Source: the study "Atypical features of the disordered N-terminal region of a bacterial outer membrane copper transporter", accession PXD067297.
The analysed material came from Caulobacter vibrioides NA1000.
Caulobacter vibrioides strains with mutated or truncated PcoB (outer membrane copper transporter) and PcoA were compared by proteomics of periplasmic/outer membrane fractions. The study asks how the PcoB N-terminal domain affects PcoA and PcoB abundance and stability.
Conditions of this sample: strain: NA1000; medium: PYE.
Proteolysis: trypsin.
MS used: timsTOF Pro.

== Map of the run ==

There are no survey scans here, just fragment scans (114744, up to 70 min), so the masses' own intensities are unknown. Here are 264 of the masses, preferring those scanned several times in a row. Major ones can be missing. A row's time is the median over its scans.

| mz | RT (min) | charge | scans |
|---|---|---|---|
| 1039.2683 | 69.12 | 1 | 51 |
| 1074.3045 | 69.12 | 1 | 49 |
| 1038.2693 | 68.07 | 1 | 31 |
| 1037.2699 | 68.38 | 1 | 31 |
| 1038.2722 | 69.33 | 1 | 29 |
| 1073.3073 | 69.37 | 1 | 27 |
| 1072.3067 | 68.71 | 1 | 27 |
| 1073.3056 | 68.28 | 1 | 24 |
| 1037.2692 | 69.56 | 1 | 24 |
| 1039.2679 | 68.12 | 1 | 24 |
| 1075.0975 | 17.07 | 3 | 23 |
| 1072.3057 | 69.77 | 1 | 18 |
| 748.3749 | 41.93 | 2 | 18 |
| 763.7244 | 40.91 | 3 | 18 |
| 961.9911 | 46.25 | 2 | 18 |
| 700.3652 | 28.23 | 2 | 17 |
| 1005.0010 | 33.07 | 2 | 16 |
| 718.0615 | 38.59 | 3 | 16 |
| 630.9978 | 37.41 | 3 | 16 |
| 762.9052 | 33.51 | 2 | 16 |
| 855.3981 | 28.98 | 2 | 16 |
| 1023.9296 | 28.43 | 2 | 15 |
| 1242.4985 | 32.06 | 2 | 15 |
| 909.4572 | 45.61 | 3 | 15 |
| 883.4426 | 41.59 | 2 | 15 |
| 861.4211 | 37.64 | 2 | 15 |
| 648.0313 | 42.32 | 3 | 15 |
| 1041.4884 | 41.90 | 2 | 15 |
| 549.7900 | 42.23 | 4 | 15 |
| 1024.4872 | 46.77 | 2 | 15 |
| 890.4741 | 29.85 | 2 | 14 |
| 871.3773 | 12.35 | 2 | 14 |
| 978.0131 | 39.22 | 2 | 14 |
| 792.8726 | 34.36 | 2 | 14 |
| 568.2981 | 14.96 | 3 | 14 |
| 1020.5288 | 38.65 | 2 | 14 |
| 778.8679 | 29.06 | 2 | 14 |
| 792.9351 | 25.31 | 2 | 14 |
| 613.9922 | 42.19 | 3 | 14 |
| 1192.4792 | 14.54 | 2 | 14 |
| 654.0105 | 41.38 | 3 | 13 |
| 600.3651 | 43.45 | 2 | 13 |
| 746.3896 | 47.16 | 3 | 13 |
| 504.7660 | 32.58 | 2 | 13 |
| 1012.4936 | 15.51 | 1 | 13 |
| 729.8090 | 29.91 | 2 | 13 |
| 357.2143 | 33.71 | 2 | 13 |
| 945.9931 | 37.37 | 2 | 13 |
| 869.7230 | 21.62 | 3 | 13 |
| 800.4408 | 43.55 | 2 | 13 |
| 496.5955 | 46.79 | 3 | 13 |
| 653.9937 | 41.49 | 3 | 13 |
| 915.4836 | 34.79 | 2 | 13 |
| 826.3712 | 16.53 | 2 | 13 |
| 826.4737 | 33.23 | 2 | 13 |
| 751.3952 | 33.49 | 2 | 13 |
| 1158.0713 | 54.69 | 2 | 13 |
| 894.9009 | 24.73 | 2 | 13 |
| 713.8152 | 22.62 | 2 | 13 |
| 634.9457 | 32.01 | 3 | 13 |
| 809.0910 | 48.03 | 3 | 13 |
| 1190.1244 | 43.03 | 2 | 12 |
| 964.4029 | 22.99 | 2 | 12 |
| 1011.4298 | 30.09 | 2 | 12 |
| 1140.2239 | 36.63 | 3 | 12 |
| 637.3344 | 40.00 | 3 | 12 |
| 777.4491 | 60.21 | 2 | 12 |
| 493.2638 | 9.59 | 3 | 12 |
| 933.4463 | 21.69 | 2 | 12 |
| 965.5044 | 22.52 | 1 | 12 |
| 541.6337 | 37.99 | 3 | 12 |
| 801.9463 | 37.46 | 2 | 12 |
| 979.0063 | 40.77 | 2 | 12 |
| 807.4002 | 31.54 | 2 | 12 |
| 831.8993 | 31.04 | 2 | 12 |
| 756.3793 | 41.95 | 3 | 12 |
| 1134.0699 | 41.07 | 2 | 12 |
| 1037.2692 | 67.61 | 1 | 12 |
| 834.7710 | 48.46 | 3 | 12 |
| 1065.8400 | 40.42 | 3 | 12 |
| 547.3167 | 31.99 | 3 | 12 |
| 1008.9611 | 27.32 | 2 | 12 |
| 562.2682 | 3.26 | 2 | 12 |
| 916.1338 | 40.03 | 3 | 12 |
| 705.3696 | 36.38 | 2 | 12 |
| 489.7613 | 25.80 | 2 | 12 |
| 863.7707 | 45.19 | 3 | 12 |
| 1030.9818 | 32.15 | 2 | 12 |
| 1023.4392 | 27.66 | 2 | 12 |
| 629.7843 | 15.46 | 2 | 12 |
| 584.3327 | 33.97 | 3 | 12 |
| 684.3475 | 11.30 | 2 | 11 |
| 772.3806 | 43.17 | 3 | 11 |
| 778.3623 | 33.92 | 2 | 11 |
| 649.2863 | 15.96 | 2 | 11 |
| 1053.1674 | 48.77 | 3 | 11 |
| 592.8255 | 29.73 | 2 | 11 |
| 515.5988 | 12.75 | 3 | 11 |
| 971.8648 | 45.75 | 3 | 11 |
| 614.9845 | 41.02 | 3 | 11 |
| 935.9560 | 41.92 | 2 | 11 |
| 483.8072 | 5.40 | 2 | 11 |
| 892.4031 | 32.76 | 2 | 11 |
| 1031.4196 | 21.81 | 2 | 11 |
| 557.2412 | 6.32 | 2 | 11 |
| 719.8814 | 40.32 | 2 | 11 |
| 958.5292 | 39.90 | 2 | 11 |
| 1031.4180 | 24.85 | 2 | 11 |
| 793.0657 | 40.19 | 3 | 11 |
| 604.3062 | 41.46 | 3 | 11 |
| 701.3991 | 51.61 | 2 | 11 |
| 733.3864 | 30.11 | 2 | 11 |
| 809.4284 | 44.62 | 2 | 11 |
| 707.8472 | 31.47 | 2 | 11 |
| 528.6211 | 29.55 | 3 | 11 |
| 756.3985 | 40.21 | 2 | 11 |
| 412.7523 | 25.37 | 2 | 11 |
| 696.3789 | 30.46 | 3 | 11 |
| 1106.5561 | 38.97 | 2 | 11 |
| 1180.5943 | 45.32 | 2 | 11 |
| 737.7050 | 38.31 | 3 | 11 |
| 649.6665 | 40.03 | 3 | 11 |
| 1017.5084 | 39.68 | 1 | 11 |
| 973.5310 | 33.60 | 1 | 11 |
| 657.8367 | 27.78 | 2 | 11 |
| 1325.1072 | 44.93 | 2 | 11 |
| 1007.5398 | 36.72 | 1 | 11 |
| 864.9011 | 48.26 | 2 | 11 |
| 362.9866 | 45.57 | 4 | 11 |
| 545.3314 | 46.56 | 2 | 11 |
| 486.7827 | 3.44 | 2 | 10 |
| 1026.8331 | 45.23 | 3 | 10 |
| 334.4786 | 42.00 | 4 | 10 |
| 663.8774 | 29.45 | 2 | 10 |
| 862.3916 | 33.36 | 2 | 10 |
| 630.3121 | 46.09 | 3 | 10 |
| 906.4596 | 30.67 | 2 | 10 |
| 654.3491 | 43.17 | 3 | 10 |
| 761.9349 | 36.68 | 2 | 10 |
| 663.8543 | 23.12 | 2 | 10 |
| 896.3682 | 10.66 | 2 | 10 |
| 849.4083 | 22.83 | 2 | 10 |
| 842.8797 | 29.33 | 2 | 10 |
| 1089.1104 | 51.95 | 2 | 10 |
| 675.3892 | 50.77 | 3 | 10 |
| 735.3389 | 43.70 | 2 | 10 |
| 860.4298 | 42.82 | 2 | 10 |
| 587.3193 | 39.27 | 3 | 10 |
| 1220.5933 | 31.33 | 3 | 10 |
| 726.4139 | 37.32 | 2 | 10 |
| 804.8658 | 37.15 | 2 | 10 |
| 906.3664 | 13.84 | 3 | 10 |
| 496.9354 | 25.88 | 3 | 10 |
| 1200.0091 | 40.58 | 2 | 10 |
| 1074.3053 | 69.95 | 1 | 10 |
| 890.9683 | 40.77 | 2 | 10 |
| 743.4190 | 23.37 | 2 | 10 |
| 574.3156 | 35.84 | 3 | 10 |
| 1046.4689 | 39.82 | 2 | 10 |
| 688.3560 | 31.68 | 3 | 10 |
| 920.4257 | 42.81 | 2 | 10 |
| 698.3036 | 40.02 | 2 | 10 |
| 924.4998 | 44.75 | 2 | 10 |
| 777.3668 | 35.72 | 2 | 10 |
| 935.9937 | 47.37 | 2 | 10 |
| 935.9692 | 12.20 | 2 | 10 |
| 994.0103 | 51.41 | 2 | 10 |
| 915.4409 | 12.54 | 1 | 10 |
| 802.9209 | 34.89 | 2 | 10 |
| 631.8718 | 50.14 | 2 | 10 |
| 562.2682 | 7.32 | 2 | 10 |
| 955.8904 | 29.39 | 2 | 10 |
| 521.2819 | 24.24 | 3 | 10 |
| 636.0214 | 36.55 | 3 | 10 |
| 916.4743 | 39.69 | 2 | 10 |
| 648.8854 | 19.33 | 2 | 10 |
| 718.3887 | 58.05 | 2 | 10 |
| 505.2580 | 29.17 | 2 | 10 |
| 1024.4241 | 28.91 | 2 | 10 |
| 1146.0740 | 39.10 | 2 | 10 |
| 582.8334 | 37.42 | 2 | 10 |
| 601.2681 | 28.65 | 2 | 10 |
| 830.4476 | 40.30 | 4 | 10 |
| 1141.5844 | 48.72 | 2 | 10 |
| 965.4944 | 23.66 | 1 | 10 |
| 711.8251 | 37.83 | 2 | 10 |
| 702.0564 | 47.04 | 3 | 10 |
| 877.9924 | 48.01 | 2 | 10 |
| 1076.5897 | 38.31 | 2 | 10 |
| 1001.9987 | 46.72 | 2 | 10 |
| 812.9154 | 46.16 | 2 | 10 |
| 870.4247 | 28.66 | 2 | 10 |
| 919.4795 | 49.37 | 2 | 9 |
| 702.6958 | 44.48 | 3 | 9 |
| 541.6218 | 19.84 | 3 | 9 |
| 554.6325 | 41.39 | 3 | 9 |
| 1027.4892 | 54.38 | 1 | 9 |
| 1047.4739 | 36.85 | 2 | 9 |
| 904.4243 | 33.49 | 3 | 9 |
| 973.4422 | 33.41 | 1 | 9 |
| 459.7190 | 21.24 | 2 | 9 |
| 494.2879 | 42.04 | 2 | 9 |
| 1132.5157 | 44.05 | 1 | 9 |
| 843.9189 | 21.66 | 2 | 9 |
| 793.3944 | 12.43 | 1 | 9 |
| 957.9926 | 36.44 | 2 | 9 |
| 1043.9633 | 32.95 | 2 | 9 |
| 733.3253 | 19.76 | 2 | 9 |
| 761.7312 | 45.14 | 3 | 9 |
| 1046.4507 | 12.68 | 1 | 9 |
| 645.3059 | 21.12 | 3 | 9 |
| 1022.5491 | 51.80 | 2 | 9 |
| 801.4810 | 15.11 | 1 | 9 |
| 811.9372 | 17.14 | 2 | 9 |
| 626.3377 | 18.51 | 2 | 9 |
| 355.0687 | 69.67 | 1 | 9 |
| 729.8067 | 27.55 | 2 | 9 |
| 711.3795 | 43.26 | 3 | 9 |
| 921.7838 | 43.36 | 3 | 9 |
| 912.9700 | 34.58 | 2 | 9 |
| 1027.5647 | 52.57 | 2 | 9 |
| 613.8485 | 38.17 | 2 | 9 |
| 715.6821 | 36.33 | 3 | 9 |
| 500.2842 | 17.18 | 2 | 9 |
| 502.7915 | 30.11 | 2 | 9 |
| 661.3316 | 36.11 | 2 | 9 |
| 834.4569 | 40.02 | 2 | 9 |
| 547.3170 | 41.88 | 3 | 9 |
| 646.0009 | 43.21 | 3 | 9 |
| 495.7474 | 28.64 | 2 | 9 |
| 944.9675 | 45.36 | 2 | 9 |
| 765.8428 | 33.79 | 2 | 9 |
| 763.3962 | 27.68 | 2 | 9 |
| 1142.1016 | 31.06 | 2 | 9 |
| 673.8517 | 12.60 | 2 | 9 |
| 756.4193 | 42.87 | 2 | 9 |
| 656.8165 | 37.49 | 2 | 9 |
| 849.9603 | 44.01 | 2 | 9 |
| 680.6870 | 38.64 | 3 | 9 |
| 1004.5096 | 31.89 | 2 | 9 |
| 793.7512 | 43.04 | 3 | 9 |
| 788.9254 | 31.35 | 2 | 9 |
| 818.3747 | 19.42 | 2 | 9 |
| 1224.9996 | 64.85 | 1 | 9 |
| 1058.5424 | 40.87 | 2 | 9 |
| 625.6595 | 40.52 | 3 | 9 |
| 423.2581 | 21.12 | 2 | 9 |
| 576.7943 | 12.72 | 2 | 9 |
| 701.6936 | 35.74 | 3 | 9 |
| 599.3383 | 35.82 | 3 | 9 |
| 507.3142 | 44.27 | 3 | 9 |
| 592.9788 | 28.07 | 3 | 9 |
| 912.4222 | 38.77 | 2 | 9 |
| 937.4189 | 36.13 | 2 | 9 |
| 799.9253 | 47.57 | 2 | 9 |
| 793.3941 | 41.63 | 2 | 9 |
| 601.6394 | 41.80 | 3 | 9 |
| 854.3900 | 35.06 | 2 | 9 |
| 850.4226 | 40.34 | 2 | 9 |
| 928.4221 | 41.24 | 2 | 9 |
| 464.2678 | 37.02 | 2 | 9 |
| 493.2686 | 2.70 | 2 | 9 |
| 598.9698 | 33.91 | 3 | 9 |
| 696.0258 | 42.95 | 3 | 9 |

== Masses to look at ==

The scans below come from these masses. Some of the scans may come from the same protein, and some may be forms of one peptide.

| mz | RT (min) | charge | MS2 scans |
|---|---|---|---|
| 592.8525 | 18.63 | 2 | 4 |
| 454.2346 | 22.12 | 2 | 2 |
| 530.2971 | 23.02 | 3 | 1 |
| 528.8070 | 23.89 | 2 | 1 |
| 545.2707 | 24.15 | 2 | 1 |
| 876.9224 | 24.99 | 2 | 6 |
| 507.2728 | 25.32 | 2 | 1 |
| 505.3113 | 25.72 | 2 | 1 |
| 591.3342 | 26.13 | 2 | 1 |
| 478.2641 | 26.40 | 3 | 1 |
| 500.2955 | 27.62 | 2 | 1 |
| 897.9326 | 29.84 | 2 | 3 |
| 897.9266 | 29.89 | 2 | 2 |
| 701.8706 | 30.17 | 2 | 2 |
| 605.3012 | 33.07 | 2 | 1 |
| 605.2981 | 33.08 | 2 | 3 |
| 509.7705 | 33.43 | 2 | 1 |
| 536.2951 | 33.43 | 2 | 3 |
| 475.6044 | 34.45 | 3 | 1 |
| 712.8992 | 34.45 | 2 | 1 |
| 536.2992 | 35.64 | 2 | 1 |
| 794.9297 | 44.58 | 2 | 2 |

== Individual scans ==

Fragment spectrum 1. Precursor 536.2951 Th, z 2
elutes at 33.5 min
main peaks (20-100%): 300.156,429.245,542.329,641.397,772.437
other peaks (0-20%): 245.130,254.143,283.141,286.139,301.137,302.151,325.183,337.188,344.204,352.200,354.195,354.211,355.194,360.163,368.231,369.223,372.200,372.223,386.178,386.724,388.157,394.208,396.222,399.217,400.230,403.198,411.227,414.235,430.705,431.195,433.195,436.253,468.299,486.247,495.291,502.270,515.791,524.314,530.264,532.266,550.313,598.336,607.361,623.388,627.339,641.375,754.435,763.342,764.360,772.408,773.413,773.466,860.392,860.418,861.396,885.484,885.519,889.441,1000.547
Call: ADIMVLGPGAK [near certain]
Source protein: ABC-type transporter, permease component (CCNA_02172, A0A0H3C964)
Peak labels: 245.130 (IM internal) | 283.141 (GPGA internal) | 300.156 (b3) | 354.211 (y4-18) | 355.194 (y4-17) | 372.223 (y4) | 386.724 (y8(2+)) | 403.198 (a4) | 429.245 (y5) | 431.195 (b4) | 502.270 (a5) | 530.264 (b5) | 542.329 (y6) | 641.397 (y7) | 772.437 (y8) | 885.519 (y9) | 1000.547 (y10)

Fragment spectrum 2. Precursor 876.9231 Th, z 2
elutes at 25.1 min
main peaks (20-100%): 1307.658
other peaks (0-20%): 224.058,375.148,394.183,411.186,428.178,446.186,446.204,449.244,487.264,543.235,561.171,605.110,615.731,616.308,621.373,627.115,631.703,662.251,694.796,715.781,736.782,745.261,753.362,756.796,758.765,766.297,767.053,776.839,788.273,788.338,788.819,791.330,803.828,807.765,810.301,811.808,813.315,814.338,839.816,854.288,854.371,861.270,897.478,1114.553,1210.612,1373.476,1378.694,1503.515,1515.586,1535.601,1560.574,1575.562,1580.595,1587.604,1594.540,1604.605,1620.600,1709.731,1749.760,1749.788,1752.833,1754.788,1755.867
Call: SDTAAPPSEPALENPTR [very likely]
Source protein: Antiporter protein (CCNA_00408, A0A0H3C6S0)
Peak labels: 375.148 (b4) | 411.186 (PPSE internal) | 428.178 (b5-18) | 446.186 (b5) | 449.244 (y8(2+)) | 487.264 (y4) | 543.235 (b6) | 616.308 (y5) | 897.478 (y8) | 1210.612 (y11) | 1307.658 (y12) | 1378.694 (y13) | 1752.833 (prec)

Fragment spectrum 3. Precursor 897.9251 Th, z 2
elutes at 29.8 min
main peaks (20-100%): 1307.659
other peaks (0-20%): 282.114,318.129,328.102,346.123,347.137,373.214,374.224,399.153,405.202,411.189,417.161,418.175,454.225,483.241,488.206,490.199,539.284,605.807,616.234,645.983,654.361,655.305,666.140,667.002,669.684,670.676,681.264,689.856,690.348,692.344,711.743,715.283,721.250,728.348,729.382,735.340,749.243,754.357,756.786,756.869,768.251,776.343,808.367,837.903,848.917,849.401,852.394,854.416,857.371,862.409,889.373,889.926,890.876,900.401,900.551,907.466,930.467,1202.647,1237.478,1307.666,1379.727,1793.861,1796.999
Call: (ac)-SDTAAPPSEPALENPTR [very likely]
Source protein: Antiporter protein (CCNA_00408, A0A0H3C6S0)
Peak labels: 318.129 (a3) | 346.123 (b3) | 373.214 (y3) | 399.153 (b4-18) | 411.189 (PPSE internal) | 417.161 (b4) | 488.206 (b5) | 605.807 (y11(2+)) | 689.856 (y13(2+)) | 729.382 (y6) | 1307.659 (y12)

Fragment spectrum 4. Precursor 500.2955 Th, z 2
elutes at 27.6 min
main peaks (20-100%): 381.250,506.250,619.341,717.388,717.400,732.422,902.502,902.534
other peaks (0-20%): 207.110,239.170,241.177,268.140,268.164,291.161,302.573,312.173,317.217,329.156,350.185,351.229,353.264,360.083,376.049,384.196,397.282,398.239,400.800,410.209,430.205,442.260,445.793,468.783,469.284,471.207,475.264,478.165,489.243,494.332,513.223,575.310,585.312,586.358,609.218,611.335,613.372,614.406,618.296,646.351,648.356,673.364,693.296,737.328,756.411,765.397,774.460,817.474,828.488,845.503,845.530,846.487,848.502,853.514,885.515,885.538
Call: PGLIINTGSK [near certain]
Source protein: Short chain dehydrogenase (CCNA_03799, A0A0H3CG21)
Peak labels: 268.164 (b3) | 291.161 (y3) | 381.250 (b4) | 397.282 (GLII internal) | 494.332 (b5) | 506.250 (y5) | 619.341 (y6) | 732.422 (y7) | 828.488 (y8-17) | 845.503 (y8) | 885.515 (y9-17) | 902.534 (y9)

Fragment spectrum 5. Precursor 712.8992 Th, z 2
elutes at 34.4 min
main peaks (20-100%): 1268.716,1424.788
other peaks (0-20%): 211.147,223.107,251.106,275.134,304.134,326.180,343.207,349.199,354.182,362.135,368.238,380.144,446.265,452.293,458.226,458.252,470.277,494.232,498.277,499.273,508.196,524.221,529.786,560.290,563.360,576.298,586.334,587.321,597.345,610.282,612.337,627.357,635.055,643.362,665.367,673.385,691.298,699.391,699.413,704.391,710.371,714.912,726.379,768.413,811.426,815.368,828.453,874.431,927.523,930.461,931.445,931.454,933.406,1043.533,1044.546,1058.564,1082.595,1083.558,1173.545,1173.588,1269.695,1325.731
Call: VGPLMVEIKDPAR [near certain]
Source protein: ABC-type transporter, permease component (CCNA_02172, A0A0H3C964)
Peak labels: 326.180 (y3-17) | 343.207 (y3) | 470.277 (a5) | 498.277 (b5) | 529.786 (y9(2+)) | 586.334 (y5) | 597.345 (b6) | 699.413 (y6) | 704.391 (prec-17(2+)) | 726.379 (b7) | 811.426 (y7-17) | 828.453 (y7) | 927.523 (y8) | 1058.564 (y9) | 1082.595 (b10) | 1268.716 (y11) | 1325.731 (y12) | 1424.788 (prec)

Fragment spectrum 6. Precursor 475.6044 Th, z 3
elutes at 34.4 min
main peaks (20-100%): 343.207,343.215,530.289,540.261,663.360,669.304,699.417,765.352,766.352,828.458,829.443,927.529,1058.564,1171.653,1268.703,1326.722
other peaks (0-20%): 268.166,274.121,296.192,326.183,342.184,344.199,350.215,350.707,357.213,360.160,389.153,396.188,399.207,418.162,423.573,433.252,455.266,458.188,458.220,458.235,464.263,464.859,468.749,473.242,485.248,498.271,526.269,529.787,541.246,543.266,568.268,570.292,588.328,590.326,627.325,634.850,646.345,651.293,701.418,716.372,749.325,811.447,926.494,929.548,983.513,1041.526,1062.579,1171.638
The same neutral mass as scan 5, in a different charge state and at about the same time. The peaks in common include that scan's b5, y3, y6, y7, y8, y9, y9(2+) and y11.
Call: VGPLMVEIKDPAR [near certain]
Source protein: ABC-type transporter, permease component (CCNA_02172, A0A0H3C964)
Peak labels: 268.166 (GPL internal) | 326.183 (y3-17) | 342.184 (PLM internal) | 343.207 (y3) | 344.199 (LMV internal) | 350.215 (y6(2+)) | 357.213 (IKD internal) | 360.160 (MVE internal) | 399.207 (GPLM internal) | 423.573 (y11(3+)) | 455.266 (y8-18(2+)) | 458.235 (y4) | 464.263 (y8(2+)) | 473.242 (LMVE internal) | 498.271 (b5) | 529.787 (y9(2+)) | 530.289 (y9(2+) iso1) | 570.292 (PLMVE internal) | 590.326 (b11(2+)) | 634.850 (y11(2+)) | 663.360 (y12(2+)) | 699.417 (y6) | 811.447 (y7-17) | 828.458 (y7) | 927.529 (y8) | 1041.526 (y9-17) | 1058.564 (y9) | 1171.653 (y10) | 1268.703 (y11)

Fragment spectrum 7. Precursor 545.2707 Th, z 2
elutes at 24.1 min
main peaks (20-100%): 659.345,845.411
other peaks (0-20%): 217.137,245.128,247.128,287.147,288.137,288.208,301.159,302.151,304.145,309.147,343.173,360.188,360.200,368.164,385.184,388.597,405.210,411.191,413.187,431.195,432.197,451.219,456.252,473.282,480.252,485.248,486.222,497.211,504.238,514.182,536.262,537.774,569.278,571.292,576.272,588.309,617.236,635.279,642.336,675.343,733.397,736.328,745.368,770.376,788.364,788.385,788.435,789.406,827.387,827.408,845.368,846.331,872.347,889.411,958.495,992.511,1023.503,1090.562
Call: MLGEADIGQR [near certain]
Source protein: ABC-type transporter, permease component (CCNA_02172, A0A0H3C964)
Peak labels: 217.137 (a2) | 245.128 (b2) | 302.151 (b3) | 343.173 (y3-17) | 360.200 (y3) | 413.187 (b4-18) | 431.195 (b4) | 456.252 (y4-17) | 473.282 (y4) | 536.262 (prec-18(2+)) | 588.309 (y5) | 659.345 (y6) | 770.376 (y7-18) | 788.385 (y7) | 827.408 (y8-18) | 845.411 (y8) | 958.495 (y9)

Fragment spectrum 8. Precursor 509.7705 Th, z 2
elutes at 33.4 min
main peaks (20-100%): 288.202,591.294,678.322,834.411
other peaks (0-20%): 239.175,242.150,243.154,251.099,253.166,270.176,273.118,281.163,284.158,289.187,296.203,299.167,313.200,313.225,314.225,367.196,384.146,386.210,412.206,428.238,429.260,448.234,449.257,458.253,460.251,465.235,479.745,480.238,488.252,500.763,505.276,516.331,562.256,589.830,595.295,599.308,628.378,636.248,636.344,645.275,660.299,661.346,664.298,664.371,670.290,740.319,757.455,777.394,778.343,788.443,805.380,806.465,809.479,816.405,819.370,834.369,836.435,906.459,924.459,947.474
Call: ALGVSMGDLR [near certain]
Source protein: ABC-type transporter, permease component (CCNA_02172, A0A0H3C964)
Peak labels: 242.150 (b3) | 288.202 (y2) | 460.251 (y4) | 500.763 (prec-18(2+)) | 591.294 (y5) | 678.322 (y6) | 777.394 (y7) | 816.405 (y8-18) | 834.411 (y8)

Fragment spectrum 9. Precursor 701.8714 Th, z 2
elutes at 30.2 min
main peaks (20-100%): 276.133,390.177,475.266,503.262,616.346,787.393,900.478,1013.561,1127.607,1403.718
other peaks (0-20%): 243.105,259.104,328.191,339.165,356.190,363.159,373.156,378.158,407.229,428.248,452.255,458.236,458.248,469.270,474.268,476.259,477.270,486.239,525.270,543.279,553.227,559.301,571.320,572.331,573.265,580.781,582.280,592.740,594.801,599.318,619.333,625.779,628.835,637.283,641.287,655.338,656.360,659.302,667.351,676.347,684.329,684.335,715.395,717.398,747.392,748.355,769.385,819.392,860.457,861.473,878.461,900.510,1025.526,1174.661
Call: FQNILSPEQQAK [very likely]
Source protein: ABC-type transporter, permease component (CCNA_02172, A0A0H3C964)
Peak labels: 259.104 (b2-17) | 276.133 (b2) | 356.190 (QNI internal) | 390.177 (b3) | 428.248 (NILS internal) | 474.268 (y4) | 475.266 (a4) | 486.239 (b4-17) | 503.262 (b4) | 599.318 (b5-17) | 616.346 (b5) | 619.333 (y11-18(2+)) | 769.385 (y7-18) | 787.393 (y7) | 900.478 (y8) | 1013.561 (y9) | 1127.607 (y10)

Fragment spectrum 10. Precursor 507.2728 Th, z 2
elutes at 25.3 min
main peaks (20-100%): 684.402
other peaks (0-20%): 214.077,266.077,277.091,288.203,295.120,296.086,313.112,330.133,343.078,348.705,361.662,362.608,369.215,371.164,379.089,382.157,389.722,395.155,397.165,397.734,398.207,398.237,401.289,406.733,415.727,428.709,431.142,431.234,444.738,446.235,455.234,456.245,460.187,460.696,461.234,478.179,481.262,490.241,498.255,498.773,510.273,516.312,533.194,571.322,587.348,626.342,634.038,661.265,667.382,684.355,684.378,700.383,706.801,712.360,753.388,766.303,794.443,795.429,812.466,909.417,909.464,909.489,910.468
Call: NSQPADLLR [near certain]
Source protein: ABC-type transporter, permease component (CCNA_02172, A0A0H3C964)
Peak labels: 288.203 (y2) | 313.112 (b3-17) | 397.734 (y7-18(2+)) | 401.289 (y3) | 406.733 (y7(2+)) | 516.312 (y4) | 587.348 (y5) | 667.382 (y6-17) | 684.402 (y6) | 794.443 (y7-18) | 795.429 (y7-17) | 812.466 (y7)

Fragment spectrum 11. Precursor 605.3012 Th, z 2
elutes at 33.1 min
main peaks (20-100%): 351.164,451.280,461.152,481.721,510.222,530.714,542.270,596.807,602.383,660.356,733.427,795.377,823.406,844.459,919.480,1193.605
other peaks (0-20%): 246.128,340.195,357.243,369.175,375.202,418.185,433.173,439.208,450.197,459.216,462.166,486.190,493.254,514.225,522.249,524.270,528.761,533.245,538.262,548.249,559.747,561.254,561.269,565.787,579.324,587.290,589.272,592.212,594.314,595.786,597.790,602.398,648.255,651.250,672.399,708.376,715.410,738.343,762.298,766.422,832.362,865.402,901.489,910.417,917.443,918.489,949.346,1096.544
Call: EGLSYVWNNK [very likely]
Source protein: Antiporter protein (CCNA_00408, A0A0H3C6S0)
Peak labels: 369.175 (b4-18) | 375.202 (y3) | 561.269 (y4) | 660.356 (y5) | 823.406 (y6)

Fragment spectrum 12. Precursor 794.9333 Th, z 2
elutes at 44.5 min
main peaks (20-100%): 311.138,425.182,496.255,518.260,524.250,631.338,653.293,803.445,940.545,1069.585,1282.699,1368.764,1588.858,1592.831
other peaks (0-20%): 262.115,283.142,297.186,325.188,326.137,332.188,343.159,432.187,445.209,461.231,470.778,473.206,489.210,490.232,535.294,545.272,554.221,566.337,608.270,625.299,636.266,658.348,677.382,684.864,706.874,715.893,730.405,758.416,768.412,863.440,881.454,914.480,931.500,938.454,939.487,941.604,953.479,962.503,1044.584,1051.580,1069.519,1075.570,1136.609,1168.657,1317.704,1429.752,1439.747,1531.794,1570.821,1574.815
Call: GYPNIIQPTLVMSR [very likely]
Source protein: ABC-type transporter, permease component (CCNA_02172, A0A0H3C964)
Peak labels: 432.187 (b4) | 545.272 (b5) | 658.348 (b6) | 803.445 (y7) | 914.480 (y8-17) | 931.500 (y8) | 1044.584 (y9) | 1368.764 (y12)

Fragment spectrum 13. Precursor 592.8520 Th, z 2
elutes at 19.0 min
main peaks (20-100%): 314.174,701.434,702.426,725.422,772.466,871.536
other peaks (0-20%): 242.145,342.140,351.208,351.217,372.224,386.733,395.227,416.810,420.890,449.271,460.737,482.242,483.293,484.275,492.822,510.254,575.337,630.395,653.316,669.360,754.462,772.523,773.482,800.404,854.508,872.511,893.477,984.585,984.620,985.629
Call: AEIVAAQLNKK [near certain]
Source protein: ABC-type transporter, permease component (CCNA_02172, A0A0H3C964)
Peak labels: 314.174 (b3) | 351.217 (y6(2+)) | 372.224 (y3-17) | 386.733 (y7(2+)) | 395.227 (b4-18) | 484.275 (b5) | 492.822 (y9(2+)) | 630.395 (y5) | 701.434 (y6) | 772.466 (y7) | 854.508 (y8-17) | 871.536 (y8) | 893.477 (b9-17) | 984.620 (y9)

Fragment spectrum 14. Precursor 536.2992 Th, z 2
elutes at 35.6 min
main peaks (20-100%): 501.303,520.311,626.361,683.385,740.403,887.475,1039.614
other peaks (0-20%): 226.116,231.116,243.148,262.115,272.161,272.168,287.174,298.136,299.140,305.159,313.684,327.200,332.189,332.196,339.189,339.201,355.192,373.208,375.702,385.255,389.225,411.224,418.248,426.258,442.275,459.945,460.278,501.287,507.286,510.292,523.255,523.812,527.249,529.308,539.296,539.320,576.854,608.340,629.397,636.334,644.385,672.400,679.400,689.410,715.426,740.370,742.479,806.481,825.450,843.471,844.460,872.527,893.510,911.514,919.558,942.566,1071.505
Call: ALFGGPSGLPR [near certain]
Source protein: ABC-type transporter, permease component (CCNA_02172, A0A0H3C964)
Peak labels: 272.168 (y2) | 313.684 (y6(2+)) | 332.196 (b3) | 385.255 (y3) | 442.275 (y4) | 529.308 (y5) | 626.361 (y6) | 683.385 (y7) | 740.403 (y8) | 887.475 (y9)
Apparently also in the isolation window: VMPQIPAELKPAVSK (3+), giving 231.116 (b2) | 501.303 (y5) | 629.397 (y6) | 742.479 (y7) | 942.566 (y9) | 1039.614 (y10)

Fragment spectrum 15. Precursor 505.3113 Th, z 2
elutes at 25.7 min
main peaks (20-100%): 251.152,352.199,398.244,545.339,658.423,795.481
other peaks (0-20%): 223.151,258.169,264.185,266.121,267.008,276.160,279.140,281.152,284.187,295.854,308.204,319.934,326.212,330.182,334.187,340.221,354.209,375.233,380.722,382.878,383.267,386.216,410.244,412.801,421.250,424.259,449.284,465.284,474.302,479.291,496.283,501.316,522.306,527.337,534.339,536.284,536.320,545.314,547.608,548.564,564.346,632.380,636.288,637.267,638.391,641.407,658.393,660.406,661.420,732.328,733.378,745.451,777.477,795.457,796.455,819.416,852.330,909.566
Call: TIHIAVVTR [near certain]
Source protein: ABC-type transporter, permease component (CCNA_02172, A0A0H3C964)
Peak labels: 334.187 (b3-18) | 352.199 (b3) | 375.233 (y3) | 383.267 (IAVV internal) | 398.244 (y7(2+)) | 465.284 (b4) | 474.302 (y4) | 536.320 (b5) | 545.339 (y5) | 658.423 (y6) | 777.477 (y7-18) | 795.481 (y7)

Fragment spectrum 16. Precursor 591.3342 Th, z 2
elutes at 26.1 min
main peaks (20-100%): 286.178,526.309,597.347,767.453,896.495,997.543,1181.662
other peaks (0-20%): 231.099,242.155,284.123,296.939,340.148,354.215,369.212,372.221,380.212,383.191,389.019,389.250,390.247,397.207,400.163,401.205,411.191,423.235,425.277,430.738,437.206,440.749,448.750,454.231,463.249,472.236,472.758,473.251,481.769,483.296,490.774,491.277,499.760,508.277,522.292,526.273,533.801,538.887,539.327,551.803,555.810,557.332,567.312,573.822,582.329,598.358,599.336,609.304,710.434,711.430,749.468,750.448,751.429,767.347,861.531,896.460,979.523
Call: ALTEGLAHTLR [near certain]
Source protein: Short chain dehydrogenase (CCNA_03799, A0A0H3CG21)
Peak labels: 231.099 (TE internal) | 286.178 (b3) | 372.221 (y3-17) | 389.250 (y3) | 401.205 (LTEG internal) | 423.235 (LAHT internal) | 448.750 (y8(2+)) | 454.231 (b5-18) | 472.236 (b5) | 526.309 (y4) | 567.312 (b6-18) | 582.329 (prec-18(2+)) | 597.347 (y5) | 710.434 (y6) | 767.453 (y7) | 896.495 (y8) | 979.523 (y9-18) | 997.543 (y9) | 1181.662 (prec)

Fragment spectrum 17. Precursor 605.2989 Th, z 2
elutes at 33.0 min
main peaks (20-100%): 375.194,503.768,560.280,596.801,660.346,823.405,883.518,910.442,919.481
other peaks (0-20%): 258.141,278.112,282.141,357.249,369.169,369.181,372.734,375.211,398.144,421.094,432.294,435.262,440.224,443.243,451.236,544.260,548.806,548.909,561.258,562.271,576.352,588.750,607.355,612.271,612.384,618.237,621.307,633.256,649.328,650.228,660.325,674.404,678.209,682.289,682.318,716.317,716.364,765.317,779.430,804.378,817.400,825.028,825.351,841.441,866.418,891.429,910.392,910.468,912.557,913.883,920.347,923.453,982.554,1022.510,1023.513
Same precursor as scan 11 and at about the same time. Recurring here: scan 11's y3, y5 and y6.
Call: EGLSYVWNNK [near certain]
Source protein: Antiporter protein (CCNA_00408, A0A0H3C6S0)
Peak labels: 282.141 (b3-18) | 369.181 (b4-18) | 375.194 (y3) | 544.260 (y4-17) | 649.328 (b6) | 660.346 (y5) | 817.400 (b7-18) | 823.405 (y6) | 910.442 (y7) | 1023.513 (y8)

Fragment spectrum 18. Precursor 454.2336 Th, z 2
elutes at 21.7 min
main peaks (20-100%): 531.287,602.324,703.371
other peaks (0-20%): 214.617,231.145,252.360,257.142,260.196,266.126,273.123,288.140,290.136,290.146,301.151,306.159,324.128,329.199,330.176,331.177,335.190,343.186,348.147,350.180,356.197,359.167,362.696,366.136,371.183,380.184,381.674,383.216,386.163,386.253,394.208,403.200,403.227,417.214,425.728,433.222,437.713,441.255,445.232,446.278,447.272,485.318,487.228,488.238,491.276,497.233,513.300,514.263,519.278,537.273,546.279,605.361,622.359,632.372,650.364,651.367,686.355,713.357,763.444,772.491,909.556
Call: GFTAQIDR [near certain]
Source protein: ABC-type transporter, permease component (CCNA_02172, A0A0H3C964)
Peak labels: 257.142 (y4-18(2+)) | 273.123 (y2-17) | 290.146 (y2) | 301.151 (TAQ internal) | 343.186 (y6-18(2+)) | 359.167 (b4-18) | 403.227 (y3) | 417.214 (y7-17(2+)) | 425.728 (y7(2+)) | 445.232 (prec-18(2+)) | 487.228 (b5-18) | 514.263 (y4-17) | 531.287 (y4) | 602.324 (y5) | 686.355 (y6-17) | 703.371 (y6)

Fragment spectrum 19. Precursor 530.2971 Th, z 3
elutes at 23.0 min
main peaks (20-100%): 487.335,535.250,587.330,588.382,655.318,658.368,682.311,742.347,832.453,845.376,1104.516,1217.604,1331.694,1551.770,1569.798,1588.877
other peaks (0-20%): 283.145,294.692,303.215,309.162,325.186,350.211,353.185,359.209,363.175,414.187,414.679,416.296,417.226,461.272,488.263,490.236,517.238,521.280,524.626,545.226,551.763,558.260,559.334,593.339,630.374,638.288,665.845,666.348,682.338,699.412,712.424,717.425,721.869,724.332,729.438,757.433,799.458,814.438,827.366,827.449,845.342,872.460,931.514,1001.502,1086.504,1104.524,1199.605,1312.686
Call: RPYAVAVDETALKR [near certain]
Source protein: ABC-type transporter, permease component (CCNA_02172, A0A0H3C964)
Peak labels: 294.692 (y5(2+)) | 303.215 (y2) | 350.211 (y6-18(2+)) | 359.209 (y6(2+)) | 416.296 (y3) | 417.226 (b3) | 487.335 (y4) | 488.263 (b4) | 524.626 (prec-17(3+)) | 559.334 (a5) | 587.330 (b5) | 588.382 (y5) | 630.374 (a6) | 658.368 (b6) | 699.412 (y6-18) | 717.425 (y6) | 729.438 (a7) | 757.433 (b7) | 814.438 (y7-18) | 832.453 (y7) | 872.460 (b8) | 931.514 (y8) | 1001.502 (b9) | 1588.877 (prec)
Apparently also in the isolation window: QQIIAGPHSPGYYR (3+), giving 655.318 (y5) | 742.347 (y6) | 1104.524 (y10) | 1217.604 (y11)

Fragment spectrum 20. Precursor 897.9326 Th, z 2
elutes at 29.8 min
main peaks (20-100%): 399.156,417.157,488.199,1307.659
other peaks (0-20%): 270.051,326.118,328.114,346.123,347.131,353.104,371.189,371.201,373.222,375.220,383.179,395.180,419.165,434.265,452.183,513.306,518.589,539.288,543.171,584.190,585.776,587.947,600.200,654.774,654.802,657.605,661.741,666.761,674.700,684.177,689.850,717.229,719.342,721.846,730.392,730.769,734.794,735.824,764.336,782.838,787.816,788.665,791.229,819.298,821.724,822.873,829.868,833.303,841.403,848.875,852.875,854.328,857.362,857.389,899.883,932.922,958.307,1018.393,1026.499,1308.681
The same precursor as scan 3 and at about the same time. The peaks in common include that scan's b3, b4, b5, y3, y12 and y13(2+).
Call: (ac)-SDTAAPPSEPALENPTR [very likely]
Source protein: Antiporter protein (CCNA_00408, A0A0H3C6S0)
Peak labels: 328.114 (b3-18) | 346.123 (b3) | 373.222 (y3) | 399.156 (b4-18) | 417.157 (b4) | 488.199 (b5) | 689.850 (y13(2+)) | 1307.659 (y12)

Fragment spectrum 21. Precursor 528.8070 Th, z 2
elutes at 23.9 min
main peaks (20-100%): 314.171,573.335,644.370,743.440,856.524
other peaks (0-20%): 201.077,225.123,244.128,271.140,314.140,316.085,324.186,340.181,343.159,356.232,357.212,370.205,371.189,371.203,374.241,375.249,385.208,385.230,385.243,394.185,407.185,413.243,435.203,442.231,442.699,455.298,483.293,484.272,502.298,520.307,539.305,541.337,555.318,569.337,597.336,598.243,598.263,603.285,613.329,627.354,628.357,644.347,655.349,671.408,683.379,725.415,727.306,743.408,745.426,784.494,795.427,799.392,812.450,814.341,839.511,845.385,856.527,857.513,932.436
Relative to scan 13, the neutral mass is about 128.09 Da lighter. Recurring here: that scan's b3 and b5. Moved by the same mass: scan 13's y5 to 502.298 (y4 here), y6 to 573.335 (y5 here), y7 to 644.370 (y6 here), y8 to 743.440 (y7 here), y9 to 856.524 (y8 here).
Call: AEIVAAQLNK [near certain]
Source protein: ABC-type transporter, permease component (CCNA_02172, A0A0H3C964)
Peak labels: 244.128 (y2-17) | 271.140 (AAQ internal) | 314.171 (b3) | 357.212 (y3-17) | 370.205 (VAAQ internal) | 374.241 (y3) | 385.243 (a4) | 413.243 (b4) | 484.272 (b5) | 502.298 (y4) | 555.318 (b6) | 573.335 (y5) | 627.354 (y6-17) | 644.370 (y6) | 683.379 (b7) | 743.440 (y7) | 839.511 (y8-17) | 856.524 (y8)

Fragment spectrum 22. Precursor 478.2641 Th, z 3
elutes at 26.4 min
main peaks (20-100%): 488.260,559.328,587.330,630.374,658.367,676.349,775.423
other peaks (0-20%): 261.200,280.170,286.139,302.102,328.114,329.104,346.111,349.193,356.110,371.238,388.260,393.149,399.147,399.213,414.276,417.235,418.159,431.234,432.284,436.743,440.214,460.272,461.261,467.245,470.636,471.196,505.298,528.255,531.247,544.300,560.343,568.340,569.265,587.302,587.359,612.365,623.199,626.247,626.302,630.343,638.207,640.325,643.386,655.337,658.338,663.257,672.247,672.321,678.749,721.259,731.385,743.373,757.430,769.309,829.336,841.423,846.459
Against scan 19, the neutral mass is about 156.10 Da lighter. Shared peaks include that scan's b4, b5, b6 and b7. Moved by the same mass: that scan's y5 to 432.284 (y4 here), y7 to 676.349 (y6 here), y8 to 775.423 (y7 here).
Call: RPYAVAVDETALK [near certain]
Source protein: ABC-type transporter, permease component (CCNA_02172, A0A0H3C964)
Peak labels: 286.139 (AVD internal) | 399.213 (b3-18) | 414.276 (y4-18) | 432.284 (y4) | 436.743 (b8(2+)) | 488.260 (b4) | 544.300 (y5-17) | 587.302 (b11(2+)) | 587.330 (b5) | 630.374 (a6) | 658.338 (y6-18) | 658.367 (b6) | 676.349 (y6) | 757.430 (b7) | 775.423 (y7) | 846.459 (y8)

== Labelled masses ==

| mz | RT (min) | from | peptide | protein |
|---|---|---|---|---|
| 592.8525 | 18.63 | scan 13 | AEIVAAQLNKK | ABC-type transporter, permease component (A0A0H3C964) |
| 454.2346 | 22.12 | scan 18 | GFTAQIDR | ABC-type transporter, permease component (A0A0H3C964) |
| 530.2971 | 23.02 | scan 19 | RPYAVAVDETALKR | ABC-type transporter, permease component (A0A0H3C964) |
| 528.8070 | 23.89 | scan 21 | AEIVAAQLNK | ABC-type transporter, permease component (A0A0H3C964) |
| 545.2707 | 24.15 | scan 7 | MLGEADIGQR | ABC-type transporter, permease component (A0A0H3C964) |
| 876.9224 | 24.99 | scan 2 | SDTAAPPSEPALENPTR | Antiporter protein (A0A0H3C6S0) |
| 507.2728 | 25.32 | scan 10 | NSQPADLLR | ABC-type transporter, permease component (A0A0H3C964) |
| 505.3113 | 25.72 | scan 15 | TIHIAVVTR | ABC-type transporter, permease component (A0A0H3C964) |
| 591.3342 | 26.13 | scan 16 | ALTEGLAHTLR | Short chain dehydrogenase (A0A0H3CG21) |
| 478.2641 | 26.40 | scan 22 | RPYAVAVDETALK | ABC-type transporter, permease component (A0A0H3C964) |
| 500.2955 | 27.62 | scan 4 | PGLIINTGSK | Short chain dehydrogenase (A0A0H3CG21) |
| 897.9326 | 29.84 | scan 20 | (ac)-SDTAAPPSEPALENPTR | Antiporter protein (A0A0H3C6S0) |
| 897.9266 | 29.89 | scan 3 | (ac)-SDTAAPPSEPALENPTR | Antiporter protein (A0A0H3C6S0) |
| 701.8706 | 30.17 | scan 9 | FQNILSPEQQAK | ABC-type transporter, permease component (A0A0H3C964) |
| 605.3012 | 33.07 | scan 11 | EGLSYVWNNK | Antiporter protein (A0A0H3C6S0) |
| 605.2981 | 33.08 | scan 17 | EGLSYVWNNK | Antiporter protein (A0A0H3C6S0) |
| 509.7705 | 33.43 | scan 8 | ALGVSMGDLR | ABC-type transporter, permease component (A0A0H3C964) |
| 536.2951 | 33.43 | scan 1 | ADIMVLGPGAK | ABC-type transporter, permease component (A0A0H3C964) |
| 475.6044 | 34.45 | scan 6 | VGPLMVEIKDPAR | ABC-type transporter, permease component (A0A0H3C964) |
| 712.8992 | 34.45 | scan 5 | VGPLMVEIKDPAR | ABC-type transporter, permease component (A0A0H3C964) |
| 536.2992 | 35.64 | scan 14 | ALFGGPSGLPR | ABC-type transporter, permease component (A0A0H3C964) |
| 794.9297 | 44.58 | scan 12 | GYPNIIQPTLVMSR | ABC-type transporter, permease component (A0A0H3C964) |

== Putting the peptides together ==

- Scans 1, 5, 6, 7, 8, 9, 10, 12, 13, 14, 15, 18, 19, 21 and 22: 14 peptides of ABC-type transporter, permease component (CCNA_02172, A0A0H3C964). These scans cover residues 42-49, 52-73, 98-109, 163-176, 191-213, 218-251, 317-326 and 393-401 of its 401 residues.
- Scans 2, 3, 11, 17 and 20: 2 peptides of Antiporter protein (CCNA_00408, A0A0H3C6S0). These scans cover residues 2-18 and 228-237 of its 422 residues.
- Scans 4 and 16: 2 peptides of Short chain dehydrogenase (CCNA_03799, A0A0H3CG21). These scans cover residues 161-170 and 191-201 of its 307 residues.